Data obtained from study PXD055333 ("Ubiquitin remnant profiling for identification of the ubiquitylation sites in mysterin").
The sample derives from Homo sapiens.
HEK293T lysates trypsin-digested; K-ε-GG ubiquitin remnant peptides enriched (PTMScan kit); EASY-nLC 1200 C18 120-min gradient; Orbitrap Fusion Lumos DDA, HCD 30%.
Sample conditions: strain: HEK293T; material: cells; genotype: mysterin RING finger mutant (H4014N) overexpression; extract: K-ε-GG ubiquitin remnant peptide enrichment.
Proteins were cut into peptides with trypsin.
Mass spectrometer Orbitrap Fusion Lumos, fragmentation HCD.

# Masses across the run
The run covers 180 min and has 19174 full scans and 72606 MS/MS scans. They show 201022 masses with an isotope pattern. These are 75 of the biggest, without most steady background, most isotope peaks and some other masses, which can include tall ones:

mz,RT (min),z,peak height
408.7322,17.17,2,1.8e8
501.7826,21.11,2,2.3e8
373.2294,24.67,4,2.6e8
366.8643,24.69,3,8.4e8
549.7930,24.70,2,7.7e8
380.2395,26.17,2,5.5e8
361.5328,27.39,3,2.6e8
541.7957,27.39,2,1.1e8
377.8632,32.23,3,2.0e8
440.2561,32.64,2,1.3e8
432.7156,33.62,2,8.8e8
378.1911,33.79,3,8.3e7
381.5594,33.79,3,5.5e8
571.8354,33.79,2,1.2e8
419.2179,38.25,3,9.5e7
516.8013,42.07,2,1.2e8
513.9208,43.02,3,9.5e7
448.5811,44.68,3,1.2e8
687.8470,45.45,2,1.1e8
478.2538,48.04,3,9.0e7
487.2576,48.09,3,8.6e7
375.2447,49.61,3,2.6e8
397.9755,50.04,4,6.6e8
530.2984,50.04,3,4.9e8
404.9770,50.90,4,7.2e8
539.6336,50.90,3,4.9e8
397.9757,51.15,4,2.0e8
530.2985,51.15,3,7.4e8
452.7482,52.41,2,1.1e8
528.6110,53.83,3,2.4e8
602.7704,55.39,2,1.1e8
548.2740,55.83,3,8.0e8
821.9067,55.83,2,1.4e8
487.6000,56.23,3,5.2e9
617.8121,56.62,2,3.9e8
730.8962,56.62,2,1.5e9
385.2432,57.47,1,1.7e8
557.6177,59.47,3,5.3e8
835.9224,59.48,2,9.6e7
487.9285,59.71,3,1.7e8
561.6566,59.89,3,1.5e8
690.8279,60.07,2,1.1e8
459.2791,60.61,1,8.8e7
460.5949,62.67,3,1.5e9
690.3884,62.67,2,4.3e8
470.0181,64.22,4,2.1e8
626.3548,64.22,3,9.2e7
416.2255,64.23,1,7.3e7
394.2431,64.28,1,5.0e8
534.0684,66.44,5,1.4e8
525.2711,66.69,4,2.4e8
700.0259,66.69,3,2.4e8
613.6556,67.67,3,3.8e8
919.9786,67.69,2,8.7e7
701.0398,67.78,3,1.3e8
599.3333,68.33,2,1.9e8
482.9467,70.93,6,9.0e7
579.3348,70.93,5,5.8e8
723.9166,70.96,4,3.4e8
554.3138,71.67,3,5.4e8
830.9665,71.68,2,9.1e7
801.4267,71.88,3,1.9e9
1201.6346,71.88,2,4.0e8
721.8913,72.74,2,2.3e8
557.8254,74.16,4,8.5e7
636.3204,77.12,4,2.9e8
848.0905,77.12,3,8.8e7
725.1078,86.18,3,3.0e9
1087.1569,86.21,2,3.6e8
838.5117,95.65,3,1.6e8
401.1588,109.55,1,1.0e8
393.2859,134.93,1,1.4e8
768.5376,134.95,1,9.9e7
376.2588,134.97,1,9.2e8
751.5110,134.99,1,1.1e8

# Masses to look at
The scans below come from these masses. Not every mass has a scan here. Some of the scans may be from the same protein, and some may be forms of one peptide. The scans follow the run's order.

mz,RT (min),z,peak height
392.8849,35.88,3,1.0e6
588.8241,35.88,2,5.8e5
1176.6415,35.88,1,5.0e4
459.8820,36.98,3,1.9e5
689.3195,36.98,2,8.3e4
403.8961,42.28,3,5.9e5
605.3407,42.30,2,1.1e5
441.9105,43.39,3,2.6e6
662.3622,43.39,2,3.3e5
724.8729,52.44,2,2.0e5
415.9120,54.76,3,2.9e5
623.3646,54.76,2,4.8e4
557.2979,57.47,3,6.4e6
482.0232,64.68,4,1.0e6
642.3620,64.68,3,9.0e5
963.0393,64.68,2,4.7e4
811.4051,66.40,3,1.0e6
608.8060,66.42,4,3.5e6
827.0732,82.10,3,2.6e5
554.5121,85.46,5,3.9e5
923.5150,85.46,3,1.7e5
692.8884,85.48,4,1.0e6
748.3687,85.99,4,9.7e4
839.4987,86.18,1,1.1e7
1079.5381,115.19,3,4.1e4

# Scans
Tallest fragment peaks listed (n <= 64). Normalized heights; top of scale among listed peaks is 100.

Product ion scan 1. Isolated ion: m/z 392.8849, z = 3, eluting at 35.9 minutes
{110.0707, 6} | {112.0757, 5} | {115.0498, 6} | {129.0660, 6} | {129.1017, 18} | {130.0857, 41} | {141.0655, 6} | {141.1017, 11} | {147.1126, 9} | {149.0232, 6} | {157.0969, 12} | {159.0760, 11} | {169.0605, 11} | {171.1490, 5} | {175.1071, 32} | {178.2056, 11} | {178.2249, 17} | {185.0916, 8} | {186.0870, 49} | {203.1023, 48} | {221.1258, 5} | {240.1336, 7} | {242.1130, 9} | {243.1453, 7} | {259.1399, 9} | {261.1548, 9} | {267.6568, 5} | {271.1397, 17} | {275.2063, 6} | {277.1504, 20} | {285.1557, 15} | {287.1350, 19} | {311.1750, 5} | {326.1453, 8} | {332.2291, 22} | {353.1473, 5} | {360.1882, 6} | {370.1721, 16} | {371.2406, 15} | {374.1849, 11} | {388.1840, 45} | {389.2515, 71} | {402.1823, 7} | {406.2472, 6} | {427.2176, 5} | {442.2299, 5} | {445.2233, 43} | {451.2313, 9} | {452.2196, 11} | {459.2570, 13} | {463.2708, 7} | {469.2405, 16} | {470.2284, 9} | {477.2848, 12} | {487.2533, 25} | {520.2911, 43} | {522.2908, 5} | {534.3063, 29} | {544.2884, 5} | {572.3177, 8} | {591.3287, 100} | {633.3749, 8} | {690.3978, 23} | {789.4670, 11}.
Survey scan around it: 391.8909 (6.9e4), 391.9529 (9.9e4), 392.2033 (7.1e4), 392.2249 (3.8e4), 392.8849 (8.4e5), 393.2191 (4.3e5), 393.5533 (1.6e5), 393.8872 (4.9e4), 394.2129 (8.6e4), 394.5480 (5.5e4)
Fragment matches: 147.1126 (y1) | 389.2515 (y2) | 520.2911 (y3) | 591.3287 (y4) | 690.3978 (y5) | 789.4670 (y6) | 203.1023 (b2) | 388.1840 (b4) | 487.2533 (b5) | 129.1017 (y1-H2O) | 130.0857 (y1-NH3) | 371.2406 (y2-H2O) | 185.0916 (b2-H2O) | 242.1130 (b3-H2O) | 370.1721 (b4-H2O) | 469.2405 (b5-H2O) | 470.2284 (b5-NH3) | 175.1071 (a2) | 360.1882 (a4) | 459.2570 (a5) | 141.0655 (int TG-H2O) | 159.0760 (int TG) | 186.0870 (int GQ) | 285.1557 (int GQV) | 287.1350 (int TGQ) | 374.1849 (int MK[+114.0429]) | 445.2233 (int AMK[+114.0429]) | 544.2884 (int VAMK[+114.0429])
Peptide: TTGQVVAMK[+114.0429]K (confidence 0.99)
Protein: Cyclin-dependent kinase 1 (CDK1, P06493)

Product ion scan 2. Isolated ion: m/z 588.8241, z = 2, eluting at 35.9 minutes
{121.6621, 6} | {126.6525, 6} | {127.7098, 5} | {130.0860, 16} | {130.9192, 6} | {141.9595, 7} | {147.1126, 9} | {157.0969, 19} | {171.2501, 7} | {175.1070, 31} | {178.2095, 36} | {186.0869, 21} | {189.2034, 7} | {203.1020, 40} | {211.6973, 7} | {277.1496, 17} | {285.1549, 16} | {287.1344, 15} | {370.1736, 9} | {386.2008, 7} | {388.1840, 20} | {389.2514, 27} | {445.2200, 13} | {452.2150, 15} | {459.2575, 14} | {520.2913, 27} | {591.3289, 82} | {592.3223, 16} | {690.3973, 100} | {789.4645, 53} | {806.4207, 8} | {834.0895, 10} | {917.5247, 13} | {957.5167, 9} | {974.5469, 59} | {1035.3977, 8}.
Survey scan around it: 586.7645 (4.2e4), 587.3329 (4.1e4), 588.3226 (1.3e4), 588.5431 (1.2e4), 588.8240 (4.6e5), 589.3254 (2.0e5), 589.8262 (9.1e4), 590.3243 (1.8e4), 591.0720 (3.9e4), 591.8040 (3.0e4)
Same neutral mass as scan 1, in a different charge state and at about the same time. Shared peaks include scan 1's b2, b4, y1, y2, y3, y4, y5 and y6.
Fragment matches: 147.1126 (y1) | 389.2514 (y2) | 520.2913 (y3) | 591.3289 (y4) | 690.3973 (y5) | 789.4645 (y6) | 917.5247 (y7) | 974.5469 (y8) | 203.1020 (b2) | 388.1840 (b4) | 130.0860 (y1-NH3) | 957.5167 (y8-NH3) | 370.1736 (b4-H2O) | 175.1070 (a2) | 186.0869 (int GQ) | 285.1549 (int GQV) | 287.1344 (int TGQ) | 386.2008 (int TGQV) | 445.2200 (int AMK[+114.0429])
Peptide: TTGQVVAMK[+114.0429]K (confidence 0.98)
Protein: Cyclin-dependent kinase 1 (CDK1, P06493)

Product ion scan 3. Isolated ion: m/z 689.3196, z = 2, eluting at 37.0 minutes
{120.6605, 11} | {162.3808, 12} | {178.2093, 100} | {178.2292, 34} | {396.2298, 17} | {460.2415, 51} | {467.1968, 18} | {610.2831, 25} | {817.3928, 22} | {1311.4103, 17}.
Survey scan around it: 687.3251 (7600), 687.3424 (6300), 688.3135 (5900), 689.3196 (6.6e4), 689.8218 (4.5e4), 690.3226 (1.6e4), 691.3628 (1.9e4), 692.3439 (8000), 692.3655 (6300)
Fragment matches: 460.2415 (y4) | 817.3928 (y7) | 610.2831 (y9^2)
Peptide: SAC[+57.0215]K[+114.0429]EDIPSEK (confidence 0.90)
Protein: Astrocytic phosphoprotein PEA-15 (PEA15, Q15121)

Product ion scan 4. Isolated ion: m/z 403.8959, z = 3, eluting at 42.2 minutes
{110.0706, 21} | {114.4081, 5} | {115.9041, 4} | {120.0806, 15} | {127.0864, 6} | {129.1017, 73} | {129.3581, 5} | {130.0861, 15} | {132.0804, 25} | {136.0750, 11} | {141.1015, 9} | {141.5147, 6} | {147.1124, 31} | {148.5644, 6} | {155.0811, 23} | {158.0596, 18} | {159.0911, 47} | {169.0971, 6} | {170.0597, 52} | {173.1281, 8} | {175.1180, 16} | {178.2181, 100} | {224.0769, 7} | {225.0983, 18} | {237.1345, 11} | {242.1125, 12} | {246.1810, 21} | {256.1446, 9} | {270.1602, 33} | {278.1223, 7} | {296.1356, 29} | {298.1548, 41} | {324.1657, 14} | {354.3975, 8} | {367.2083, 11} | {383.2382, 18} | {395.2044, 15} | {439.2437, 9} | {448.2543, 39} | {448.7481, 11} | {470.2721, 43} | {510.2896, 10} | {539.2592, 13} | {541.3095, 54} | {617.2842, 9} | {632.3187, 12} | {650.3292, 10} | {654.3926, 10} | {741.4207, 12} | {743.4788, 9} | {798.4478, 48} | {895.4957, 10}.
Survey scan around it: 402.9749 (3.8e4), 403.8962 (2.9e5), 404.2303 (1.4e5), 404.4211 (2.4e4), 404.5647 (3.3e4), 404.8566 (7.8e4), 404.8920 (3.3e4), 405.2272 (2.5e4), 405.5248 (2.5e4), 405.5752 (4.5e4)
Fragment matches: 147.1124 (y1) | 246.1810 (y2) | 383.2382 (y3) | 470.2721 (y4) | 541.3095 (y5) | 654.3926 (y6) | 741.4207 (y7) | 798.4478 (y8) | 895.4957 (y9) | 448.2543 (y9^2) | 129.1017 (y1-H2O) | 130.0861 (y1-NH3) | 439.2437 (y9-H2O^2) | 298.1548 (b2-NH3) | 395.2044 (b3-NH3) | 539.2592 (b5-NH3) | 127.0864 (int PG-CO) | 155.0811 (int PG) | 225.0983 (int SH) | 237.1345 (int HV) | 242.1125 (int PGS) | 278.1223 (int ASH-H2O) | 296.1356 (int ASH) | 324.1657 (int SHV) | 110.0706 (imm(H)) | 159.0911 (imm(W))
Peptide: WKPGSLASHVK (confidence 0.99)
Protein: Cyclin-dependent kinase 1 (CDK1, P06493)

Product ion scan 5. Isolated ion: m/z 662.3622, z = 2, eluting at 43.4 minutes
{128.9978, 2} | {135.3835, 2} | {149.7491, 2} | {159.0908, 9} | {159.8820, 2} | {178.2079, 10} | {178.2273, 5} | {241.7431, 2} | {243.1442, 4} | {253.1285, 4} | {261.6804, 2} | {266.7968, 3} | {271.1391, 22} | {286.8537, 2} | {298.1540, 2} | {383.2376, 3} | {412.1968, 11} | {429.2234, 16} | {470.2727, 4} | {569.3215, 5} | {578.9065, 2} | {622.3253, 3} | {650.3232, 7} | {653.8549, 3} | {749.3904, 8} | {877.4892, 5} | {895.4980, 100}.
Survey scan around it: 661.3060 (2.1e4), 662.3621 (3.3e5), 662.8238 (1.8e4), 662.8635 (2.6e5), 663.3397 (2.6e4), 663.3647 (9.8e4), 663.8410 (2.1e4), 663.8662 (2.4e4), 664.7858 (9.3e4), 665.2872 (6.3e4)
Against scan 4, the neutral mass is about 114.04 Da heavier. Shared peaks include scan 4's y3, y4 and y9.
Fragment matches: 383.2376 (y3) | 470.2727 (y4) | 895.4980 (y9) | 569.3215 (y10^2) | 429.2234 (b2) | 877.4892 (y9-H2O) | 412.1968 (b2-NH3) | 159.0908 (imm(W))
Peptide: WK[+114.0429]PGSLASHVK (confidence 0.90)
Protein: Cyclin-dependent kinase 1 (CDK1, P06493)

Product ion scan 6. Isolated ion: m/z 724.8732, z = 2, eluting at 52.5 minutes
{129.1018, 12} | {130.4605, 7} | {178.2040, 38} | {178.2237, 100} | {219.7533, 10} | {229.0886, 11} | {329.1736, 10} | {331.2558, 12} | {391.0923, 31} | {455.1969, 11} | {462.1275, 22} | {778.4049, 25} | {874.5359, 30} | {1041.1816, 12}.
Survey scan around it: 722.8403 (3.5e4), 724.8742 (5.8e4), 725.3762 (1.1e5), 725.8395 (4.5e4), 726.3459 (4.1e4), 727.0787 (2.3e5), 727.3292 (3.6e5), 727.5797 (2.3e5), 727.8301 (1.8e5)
Fragment matches: 874.5359 (y7) | 391.0923 (b3) | 462.1275 (b4) | 129.1018 (y1-H2O)
Peptide: C[+57.0215]DDAIITK[+114.0429]ASIK (confidence 0.85)
Protein: Ubiquitin carboxyl-terminal hydrolase 22 (USP22, Q9UPT9)

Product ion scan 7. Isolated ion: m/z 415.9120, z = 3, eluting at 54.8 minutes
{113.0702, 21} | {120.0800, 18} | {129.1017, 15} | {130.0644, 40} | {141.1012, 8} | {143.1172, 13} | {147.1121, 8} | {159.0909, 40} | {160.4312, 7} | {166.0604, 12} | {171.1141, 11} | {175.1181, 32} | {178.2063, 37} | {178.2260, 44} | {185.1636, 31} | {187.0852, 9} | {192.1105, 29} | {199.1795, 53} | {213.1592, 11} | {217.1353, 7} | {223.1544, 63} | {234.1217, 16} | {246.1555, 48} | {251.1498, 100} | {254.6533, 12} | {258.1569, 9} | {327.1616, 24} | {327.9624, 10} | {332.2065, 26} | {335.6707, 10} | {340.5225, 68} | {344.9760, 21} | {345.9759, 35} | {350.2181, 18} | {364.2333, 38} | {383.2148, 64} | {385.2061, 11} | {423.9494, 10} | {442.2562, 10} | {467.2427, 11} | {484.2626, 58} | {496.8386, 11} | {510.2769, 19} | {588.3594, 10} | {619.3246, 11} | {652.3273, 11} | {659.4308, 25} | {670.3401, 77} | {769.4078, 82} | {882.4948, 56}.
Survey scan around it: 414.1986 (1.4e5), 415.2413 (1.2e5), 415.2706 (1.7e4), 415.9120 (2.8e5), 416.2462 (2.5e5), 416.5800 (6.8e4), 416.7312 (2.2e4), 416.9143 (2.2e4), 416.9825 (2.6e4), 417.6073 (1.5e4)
Fragment matches: 175.1181 (y1) | 246.1555 (y2) | 383.2148 (y3) | 192.1105 (y3^2) | 484.2626 (y4) | 670.3401 (y5) | 335.6707 (y5^2) | 769.4078 (y6) | 385.2061 (y6^2) | 882.4948 (y7) | 510.2769 (y8^2) | 340.5225 (y8^3) | 364.2333 (b3) | 467.2427 (y4-NH3) | 234.1217 (y4-NH3^2) | 652.3273 (y5-H2O) | 327.1616 (y5-NH3^2) | 199.1795 (a2) | 185.1636 (int LV-CO) | 213.1592 (int LV) | 223.1544 (int LH-CO) | 251.1498 (int LH) | 350.2181 (int HLV) | 159.0909 (imm(W))
Peptide: LLHLVWTHAR (confidence 0.99)
Protein: Ubiquitin carboxyl-terminal hydrolase 22 (USP22, Q9UPT9)

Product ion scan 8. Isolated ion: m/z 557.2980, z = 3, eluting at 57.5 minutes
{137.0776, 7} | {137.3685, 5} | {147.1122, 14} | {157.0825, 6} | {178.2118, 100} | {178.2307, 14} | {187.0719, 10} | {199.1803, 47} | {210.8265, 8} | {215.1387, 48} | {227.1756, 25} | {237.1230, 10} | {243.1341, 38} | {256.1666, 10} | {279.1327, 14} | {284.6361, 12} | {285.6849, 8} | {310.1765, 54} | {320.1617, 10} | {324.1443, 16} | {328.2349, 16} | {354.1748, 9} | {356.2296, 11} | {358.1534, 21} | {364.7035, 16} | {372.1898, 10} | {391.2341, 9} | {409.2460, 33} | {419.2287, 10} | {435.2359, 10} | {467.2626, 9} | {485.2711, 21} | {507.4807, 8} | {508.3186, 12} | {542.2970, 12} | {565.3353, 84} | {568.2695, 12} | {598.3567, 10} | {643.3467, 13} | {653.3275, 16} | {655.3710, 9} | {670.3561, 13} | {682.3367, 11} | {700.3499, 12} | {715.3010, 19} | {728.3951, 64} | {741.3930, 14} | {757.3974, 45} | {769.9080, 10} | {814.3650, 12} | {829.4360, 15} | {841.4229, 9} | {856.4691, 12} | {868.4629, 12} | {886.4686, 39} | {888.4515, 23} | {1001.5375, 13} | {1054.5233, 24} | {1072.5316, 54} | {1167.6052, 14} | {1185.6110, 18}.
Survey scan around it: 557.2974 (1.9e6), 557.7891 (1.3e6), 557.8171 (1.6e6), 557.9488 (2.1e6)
Fragment matches: 147.1122 (y1) | 310.1765 (y2) | 409.2460 (y3) | 508.3186 (y4) | 565.3353 (y5) | 728.3951 (y6) | 364.7035 (y6^2) | 829.4360 (y7) | 886.4686 (y8) | 1072.5316 (y10) | 1185.6110 (y11) | 243.1341 (b2) | 485.2711 (b3) | 598.3567 (b4) | 655.3710 (b5) | 391.2341 (y3-H2O) | 868.4629 (y8-H2O) | 1054.5233 (y10-H2O) | 1167.6052 (y11-H2O) | 769.9080 (y13-H2O^2) | 467.2626 (b3-H2O) | 215.1387 (a2) | 187.0719 (int GE) | 256.1666 (int GVV) | 320.1617 (int YGV) | 328.2349 (int K[+114.0429]I-CO) | 354.1748 (int EK[+114.0429]-H2O) | 356.2296 (int K[+114.0429]I) | 372.1898 (int EK[+114.0429]) | 419.2287 (int YGVV) | 542.2970 (int EK[+114.0429]IG)
Peptide: IEK[+114.0429]IGEGTYGVVYK (confidence 0.99)
Protein: Cyclin-dependent kinase 1 (CDK1, P06493)

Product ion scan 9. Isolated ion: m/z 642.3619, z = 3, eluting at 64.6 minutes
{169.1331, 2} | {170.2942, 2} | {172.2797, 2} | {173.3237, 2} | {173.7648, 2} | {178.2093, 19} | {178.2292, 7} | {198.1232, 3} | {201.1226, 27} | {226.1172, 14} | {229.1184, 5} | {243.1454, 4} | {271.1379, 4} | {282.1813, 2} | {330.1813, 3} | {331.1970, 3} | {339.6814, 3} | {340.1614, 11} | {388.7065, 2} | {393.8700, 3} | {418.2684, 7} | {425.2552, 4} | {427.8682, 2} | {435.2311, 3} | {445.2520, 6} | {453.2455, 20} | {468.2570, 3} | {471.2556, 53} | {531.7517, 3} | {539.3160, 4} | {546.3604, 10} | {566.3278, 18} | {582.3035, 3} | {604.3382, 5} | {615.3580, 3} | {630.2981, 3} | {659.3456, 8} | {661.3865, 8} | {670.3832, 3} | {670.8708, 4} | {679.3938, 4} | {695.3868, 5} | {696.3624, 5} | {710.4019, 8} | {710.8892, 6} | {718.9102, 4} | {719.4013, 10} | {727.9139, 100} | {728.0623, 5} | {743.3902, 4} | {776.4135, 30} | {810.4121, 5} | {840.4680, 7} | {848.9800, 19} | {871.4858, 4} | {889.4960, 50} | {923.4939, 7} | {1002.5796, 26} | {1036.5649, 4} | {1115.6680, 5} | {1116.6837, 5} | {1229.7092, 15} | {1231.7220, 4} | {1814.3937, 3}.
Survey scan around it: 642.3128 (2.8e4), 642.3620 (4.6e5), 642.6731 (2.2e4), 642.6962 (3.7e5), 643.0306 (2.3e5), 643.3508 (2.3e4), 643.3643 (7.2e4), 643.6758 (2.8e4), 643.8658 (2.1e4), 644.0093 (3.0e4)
Fragment matches: 418.2684 (y4) | 546.3604 (y5) | 661.3865 (y6) | 331.1970 (y6^2) | 776.4135 (y7) | 388.7065 (y7^2) | 889.4960 (y8) | 445.2520 (y8^2) | 1002.5796 (y9) | 1115.6680 (y10) | 1229.7092 (y11) | 615.3580 (y11^2) | 679.3938 (y12^2) | 727.9139 (y13^2) | 848.9800 (y14^2) | 229.1184 (b2) | 471.2556 (b3) | 696.3624 (b5) | 810.4121 (b6) | 923.4939 (b7) | 871.4858 (y8-H2O) | 670.3832 (y12-H2O^2) | 670.8708 (y12-NH3^2) | 718.9102 (y13-H2O^2) | 719.4013 (y13-NH3^2) | 840.4680 (y14-NH3^2) | 453.2455 (b3-H2O) | 339.6814 (b5-H2O^2) | 566.3278 (b9-H2O^2) | 201.1226 (a2) | 198.1232 (int PQ-CO) | 226.1172 (int PQ) | 340.1614 (int PQN) | 468.2570 (int K[+114.0429]PQ)
Peptide: DLK[+114.0429]PQNLLIDDKGTIK (confidence 0.99)
Protein: Cyclin-dependent kinase 1 (CDK1, P06493)

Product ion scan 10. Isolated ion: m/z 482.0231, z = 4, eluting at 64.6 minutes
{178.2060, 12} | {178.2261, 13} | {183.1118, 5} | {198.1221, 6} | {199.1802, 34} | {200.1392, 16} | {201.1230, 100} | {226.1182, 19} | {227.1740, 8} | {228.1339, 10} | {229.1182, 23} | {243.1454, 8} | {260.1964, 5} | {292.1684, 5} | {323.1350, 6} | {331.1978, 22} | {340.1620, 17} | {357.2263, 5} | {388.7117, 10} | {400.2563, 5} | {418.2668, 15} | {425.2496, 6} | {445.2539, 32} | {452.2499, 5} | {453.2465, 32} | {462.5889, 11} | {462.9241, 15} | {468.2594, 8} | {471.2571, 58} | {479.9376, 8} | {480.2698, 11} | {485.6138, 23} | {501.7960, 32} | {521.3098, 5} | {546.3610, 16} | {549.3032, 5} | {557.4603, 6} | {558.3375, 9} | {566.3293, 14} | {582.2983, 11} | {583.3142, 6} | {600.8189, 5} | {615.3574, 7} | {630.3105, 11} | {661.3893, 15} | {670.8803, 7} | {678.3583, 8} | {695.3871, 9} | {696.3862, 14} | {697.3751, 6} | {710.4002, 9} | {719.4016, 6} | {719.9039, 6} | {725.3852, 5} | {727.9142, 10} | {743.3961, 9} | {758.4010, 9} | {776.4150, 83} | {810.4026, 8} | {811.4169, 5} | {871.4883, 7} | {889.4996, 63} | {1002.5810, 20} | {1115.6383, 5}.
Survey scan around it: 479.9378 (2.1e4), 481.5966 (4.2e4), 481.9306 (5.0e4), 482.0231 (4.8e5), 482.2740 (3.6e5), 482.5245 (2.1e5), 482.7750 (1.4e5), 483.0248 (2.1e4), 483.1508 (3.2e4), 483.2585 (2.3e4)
Same neutral mass as scan 9, in a different charge state and at about the same time. The peaks in common include that scan's y6^2, y7, y7^2, y8, y8^2, y9, y11^2 and y13^2.
Fragment matches: 260.1964 (y2) | 418.2668 (y4) | 546.3610 (y5) | 661.3893 (y6) | 331.1978 (y6^2) | 776.4150 (y7) | 388.7117 (y7^2) | 889.4996 (y8) | 445.2539 (y8^2) | 1002.5810 (y9) | 501.7960 (y9^2) | 558.3375 (y10^2) | 615.3574 (y11^2) | 727.9142 (y13^2) | 485.6138 (y13^3) | 566.3293 (y14^3) | 229.1182 (b2) | 471.2571 (b3) | 400.2563 (y4-H2O) | 758.4010 (y7-H2O) | 871.4883 (y8-H2O) | 670.8803 (y12-NH3^2) | 719.4016 (y13-NH3^2) | 453.2465 (b3-H2O) | 678.3583 (b5-H2O) | 201.1230 (a2) | 198.1221 (int PQ-CO) | 199.1802 (int LL-CO) | 200.1392 (int NL-CO) | 226.1182 (int PQ) | 227.1740 (int LL) | 228.1339 (int NL) | 340.1620 (int PQN) | 468.2594 (int K[+114.0429]PQ) | 582.2983 (int K[+114.0429]PQN) | 719.9039 (y13-NH3^2 isotope)
Peptide: DLK[+114.0429]PQNLLIDDKGTIK (confidence 0.99)
Protein: Cyclin-dependent kinase 1 (CDK1, P06493)

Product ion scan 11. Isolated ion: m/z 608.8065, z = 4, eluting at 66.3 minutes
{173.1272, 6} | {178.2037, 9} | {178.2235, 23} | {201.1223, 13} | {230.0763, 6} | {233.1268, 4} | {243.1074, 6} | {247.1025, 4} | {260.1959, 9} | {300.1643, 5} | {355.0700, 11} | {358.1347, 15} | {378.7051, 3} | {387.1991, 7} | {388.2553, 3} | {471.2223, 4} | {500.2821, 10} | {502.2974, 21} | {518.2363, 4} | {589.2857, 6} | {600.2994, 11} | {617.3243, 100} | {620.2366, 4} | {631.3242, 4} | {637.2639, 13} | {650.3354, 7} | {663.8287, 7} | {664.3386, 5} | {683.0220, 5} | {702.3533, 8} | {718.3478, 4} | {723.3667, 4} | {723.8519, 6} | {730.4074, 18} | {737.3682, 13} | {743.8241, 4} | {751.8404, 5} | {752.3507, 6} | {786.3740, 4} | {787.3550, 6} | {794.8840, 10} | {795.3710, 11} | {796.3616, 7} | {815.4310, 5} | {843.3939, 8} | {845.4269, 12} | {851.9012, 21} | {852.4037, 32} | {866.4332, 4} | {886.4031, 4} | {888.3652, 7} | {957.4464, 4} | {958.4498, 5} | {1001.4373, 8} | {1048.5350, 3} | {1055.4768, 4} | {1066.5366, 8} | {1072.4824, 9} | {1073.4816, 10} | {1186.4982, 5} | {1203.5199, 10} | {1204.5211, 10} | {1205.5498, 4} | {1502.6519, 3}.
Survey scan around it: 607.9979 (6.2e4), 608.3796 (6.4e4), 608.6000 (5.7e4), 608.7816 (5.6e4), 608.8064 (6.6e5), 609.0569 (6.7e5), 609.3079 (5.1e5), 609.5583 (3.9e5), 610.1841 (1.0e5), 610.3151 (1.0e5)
Fragment matches: 260.1959 (y2) | 388.2553 (y3) | 502.2974 (y4) | 617.3243 (y5) | 730.4074 (y6) | 845.4269 (y7) | 752.3507 (y12^2) | 201.1223 (b2) | 500.2821 (b4) | 631.3242 (b5) | 702.3533 (b6) | 815.4310 (b7) | 1066.5366 (b9) | 663.8287 (b11^2) | 737.3682 (b12^2) | 851.9012 (b14^2) | 600.2994 (y5-NH3) | 300.1643 (y5-H2O^2) | 958.4498 (y16-NH3^2) | 1048.5350 (b9-H2O) | 843.3939 (b14-NH3^2) | 957.4464 (b16-NH3^2) | 173.1272 (a2) | 230.0763 (int ND) | 243.1074 (int NQ) | 358.1347 (int DNQ) | 387.1991 (int SGK[+114.0429]) | 518.2363 (int SGK[+114.0429]M) | 637.2639 (int PYFND) | 852.4037 (b14^2 isotope)
Peptide: ISGK[+114.0429]MALNHPYFNDLDNQIK (confidence 0.99)
Protein: Cyclin-dependent kinase 1 (CDK1, P06493)

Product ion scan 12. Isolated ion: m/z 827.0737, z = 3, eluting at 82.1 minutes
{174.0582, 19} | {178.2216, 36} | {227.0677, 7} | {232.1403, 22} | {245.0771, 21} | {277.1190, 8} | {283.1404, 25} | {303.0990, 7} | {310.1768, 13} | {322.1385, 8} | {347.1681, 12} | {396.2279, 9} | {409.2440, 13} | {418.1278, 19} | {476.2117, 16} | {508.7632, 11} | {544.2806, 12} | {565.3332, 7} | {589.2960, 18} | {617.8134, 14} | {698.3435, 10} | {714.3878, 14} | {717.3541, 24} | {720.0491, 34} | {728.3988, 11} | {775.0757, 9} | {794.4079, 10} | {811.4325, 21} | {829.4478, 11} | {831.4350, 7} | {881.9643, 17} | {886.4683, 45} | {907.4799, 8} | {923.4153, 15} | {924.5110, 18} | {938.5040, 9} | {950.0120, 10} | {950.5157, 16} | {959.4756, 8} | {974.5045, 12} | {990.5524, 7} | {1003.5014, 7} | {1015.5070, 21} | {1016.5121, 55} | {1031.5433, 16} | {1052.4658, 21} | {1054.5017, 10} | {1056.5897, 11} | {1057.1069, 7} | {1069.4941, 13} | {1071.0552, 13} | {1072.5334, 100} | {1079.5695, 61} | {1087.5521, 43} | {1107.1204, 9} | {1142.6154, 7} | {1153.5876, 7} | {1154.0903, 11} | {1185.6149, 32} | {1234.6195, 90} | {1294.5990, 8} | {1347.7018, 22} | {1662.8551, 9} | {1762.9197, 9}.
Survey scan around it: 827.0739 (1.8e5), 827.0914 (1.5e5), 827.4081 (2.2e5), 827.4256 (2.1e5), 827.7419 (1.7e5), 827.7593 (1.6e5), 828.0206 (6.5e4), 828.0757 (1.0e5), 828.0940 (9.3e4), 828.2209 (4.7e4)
Against scan 8, the neutral mass is about 809.33 Da heavier. Shared peaks include scan 8's y2, y3, y5, y6, y7, y8, y10 and y11. Moved by the same mass: that scan's b2 to 1052.4658 (b8 here), b3 to 1294.5990 (b9 here).
Fragment matches: 310.1768 (y2) | 409.2440 (y3) | 565.3332 (y5) | 728.3988 (y6) | 829.4478 (y7) | 886.4683 (y8) | 1015.5070 (y9) | 1072.5334 (y10) | 1185.6149 (y11) | 714.3878 (y12^2) | 950.0120 (y16^2) | 1031.5433 (y17^2) | 1153.5876 (y19^2) | 174.0582 (b1) | 303.0990 (b2) | 418.1278 (b3) | 923.4153 (b7) | 1052.4658 (b8) | 1294.5990 (b9) | 811.4325 (y7-H2O) | 322.1385 (int GTY) | 950.5157 (y16^2 isotope) | 1154.0903 (y19^2 isotope)
Peptide: [+42.0106]-MEDYTKIEK[+114.0429]IGEGTYGVVYK (confidence 0.99)
Protein: Cyclin-dependent kinase 1 (CDK1, P06493)

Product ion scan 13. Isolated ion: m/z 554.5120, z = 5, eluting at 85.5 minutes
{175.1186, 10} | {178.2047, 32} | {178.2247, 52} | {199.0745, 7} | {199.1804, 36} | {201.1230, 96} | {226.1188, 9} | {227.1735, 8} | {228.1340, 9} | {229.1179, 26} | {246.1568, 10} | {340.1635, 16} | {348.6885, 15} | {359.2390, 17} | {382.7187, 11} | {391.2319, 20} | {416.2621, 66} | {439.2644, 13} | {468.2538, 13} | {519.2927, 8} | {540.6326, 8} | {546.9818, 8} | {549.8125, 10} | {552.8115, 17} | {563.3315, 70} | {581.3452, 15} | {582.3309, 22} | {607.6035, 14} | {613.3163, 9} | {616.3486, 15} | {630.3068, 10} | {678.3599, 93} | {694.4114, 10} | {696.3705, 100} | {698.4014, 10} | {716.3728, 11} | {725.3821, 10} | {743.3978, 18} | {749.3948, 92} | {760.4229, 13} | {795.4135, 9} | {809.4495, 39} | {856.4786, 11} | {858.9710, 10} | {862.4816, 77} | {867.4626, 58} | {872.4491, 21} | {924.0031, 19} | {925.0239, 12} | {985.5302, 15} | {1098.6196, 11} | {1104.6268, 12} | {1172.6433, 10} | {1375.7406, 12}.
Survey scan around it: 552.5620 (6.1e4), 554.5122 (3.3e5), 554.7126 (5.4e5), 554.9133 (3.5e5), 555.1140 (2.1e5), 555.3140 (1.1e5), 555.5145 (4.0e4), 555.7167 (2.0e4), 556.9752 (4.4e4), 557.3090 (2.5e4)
Fragment matches: 175.1186 (y1) | 246.1568 (y2) | 359.2390 (y3) | 416.2621 (y4) | 563.3315 (y5) | 678.3599 (y6) | 749.3948 (y7) | 862.4816 (y8) | 1104.6268 (y9) | 552.8115 (y9^2) | 867.4626 (y15^2) | 924.0031 (y16^2) | 616.3486 (y16^3) | 229.1179 (b2) | 582.3309 (b5) | 696.3705 (b6) | 348.6885 (b6^2) | 809.4495 (b7) | 1375.7406 (b12-H2O) | 201.1230 (a2) | 226.1188 (int PQ) | 228.1340 (int NL) | 340.1635 (int PQN) | 468.2538 (int KPQN)
Peptide: DLKPQNLLIDDKGTIK[+114.0429]LADFGLAR (confidence 0.98)
Protein: Cyclin-dependent kinase 1 (CDK1, P06493)

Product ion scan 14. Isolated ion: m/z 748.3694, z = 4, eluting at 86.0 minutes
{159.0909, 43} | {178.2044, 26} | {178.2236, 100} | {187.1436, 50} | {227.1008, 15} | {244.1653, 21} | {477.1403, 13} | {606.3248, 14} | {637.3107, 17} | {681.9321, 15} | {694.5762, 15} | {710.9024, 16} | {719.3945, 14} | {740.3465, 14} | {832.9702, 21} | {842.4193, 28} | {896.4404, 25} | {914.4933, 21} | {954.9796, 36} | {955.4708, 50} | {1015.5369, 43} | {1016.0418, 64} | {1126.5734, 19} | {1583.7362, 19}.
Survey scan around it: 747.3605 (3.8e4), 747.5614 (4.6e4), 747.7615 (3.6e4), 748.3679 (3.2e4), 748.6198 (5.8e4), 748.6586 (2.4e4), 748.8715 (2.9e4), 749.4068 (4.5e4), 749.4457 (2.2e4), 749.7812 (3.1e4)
Fragment matches: 244.1653 (y2) | 606.3248 (y5) | 1126.5734 (y8) | 954.9796 (y15^2) | 896.4404 (b9) | 159.0909 (imm(W))
Peptide: ALGTPNNEVWPEVESLQDYK[+114.0429]NTFPK (confidence 0.60)
Protein: Cyclin-dependent kinase 1 (CDK1, P06493), if the peptide is right

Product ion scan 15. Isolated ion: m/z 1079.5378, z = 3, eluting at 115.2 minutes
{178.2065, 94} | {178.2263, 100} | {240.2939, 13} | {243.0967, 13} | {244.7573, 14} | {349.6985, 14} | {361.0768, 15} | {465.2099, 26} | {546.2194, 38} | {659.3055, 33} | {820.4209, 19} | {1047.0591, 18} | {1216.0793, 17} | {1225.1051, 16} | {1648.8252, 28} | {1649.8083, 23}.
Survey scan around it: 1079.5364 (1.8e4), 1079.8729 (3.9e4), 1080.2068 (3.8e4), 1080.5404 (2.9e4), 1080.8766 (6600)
Fragment matches: 465.2099 (y4) | 820.4209 (y6) | 1648.8252 (y13) | 243.0967 (b2) | 546.2194 (b5-H2O) | 659.3055 (b6-H2O)
Peptide: [+42.0106]-AEYGTLLQDLTNNITLEDLEQLK[+114.0429]SAC[+57.0215]K (confidence 0.60)
Protein: Astrocytic phosphoprotein PEA-15 (PEA15, Q15121), if the peptide is right

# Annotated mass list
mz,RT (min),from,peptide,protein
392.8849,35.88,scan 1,TTGQVVAMK[+114.0429]K,CDK1
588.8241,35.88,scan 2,TTGQVVAMK[+114.0429]K,CDK1
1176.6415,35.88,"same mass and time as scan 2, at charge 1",TTGQVVAMK[+114.0429]K,CDK1
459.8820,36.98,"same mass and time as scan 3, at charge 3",SAC[+57.0215]K[+114.0429]EDIPSEK,PEA15
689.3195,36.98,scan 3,SAC[+57.0215]K[+114.0429]EDIPSEK,PEA15
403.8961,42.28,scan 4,WKPGSLASHVK,CDK1
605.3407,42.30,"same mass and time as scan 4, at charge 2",WKPGSLASHVK,CDK1
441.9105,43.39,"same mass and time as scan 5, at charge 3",WK[+114.0429]PGSLASHVK,CDK1
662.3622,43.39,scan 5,WK[+114.0429]PGSLASHVK,CDK1
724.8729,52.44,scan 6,C[+57.0215]DDAIITK[+114.0429]ASIK,USP22
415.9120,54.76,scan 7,LLHLVWTHAR,USP22
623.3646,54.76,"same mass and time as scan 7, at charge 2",LLHLVWTHAR,USP22
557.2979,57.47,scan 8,IEK[+114.0429]IGEGTYGVVYK,CDK1
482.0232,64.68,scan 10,DLK[+114.0429]PQNLLIDDKGTIK,CDK1
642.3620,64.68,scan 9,DLK[+114.0429]PQNLLIDDKGTIK,CDK1
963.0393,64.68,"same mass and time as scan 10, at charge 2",DLK[+114.0429]PQNLLIDDKGTIK,CDK1
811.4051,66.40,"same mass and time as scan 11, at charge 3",ISGK[+114.0429]MALNHPYFNDLDNQIK,CDK1
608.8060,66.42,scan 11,ISGK[+114.0429]MALNHPYFNDLDNQIK,CDK1
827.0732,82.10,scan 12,[+42.0106]-MEDYTKIEK[+114.0429]IGEGTYGVVYK,CDK1
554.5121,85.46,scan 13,DLKPQNLLIDDKGTIK[+114.0429]LADFGLAR,CDK1
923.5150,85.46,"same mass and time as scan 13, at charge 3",DLKPQNLLIDDKGTIK[+114.0429]LADFGLAR,CDK1
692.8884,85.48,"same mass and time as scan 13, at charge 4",DLKPQNLLIDDKGTIK[+114.0429]LADFGLAR,CDK1
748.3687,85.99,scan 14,ALGTPNNEVWPEVESLQDYK[+114.0429]NTFPK (uncertain),"CDK1, if the peptide is right"
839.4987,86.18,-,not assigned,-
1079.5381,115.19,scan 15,[+42.0106]-AEYGTLLQDLTNNITLEDLEQLK[+114.0429]SAC[+57.0215]K (uncertain),"PEA15, if the peptide is right"

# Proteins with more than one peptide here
- Scans 1, 2, 4, 5, 8, 9, 10, 11, 12 and 13: 7 peptides of Cyclin-dependent kinase 1 (CDK1, P06493). These scans cover residues 1-20, 25-34, 128-151, 244-254 and 276-295 of its 297 residues. Scan 14 may belong here too.
- Scans 6 and 7: 2 peptides of Ubiquitin carboxyl-terminal hydrolase 22 (USP22, Q9UPT9). These scans cover residues 244-253 and 494-505 of its 525 residues.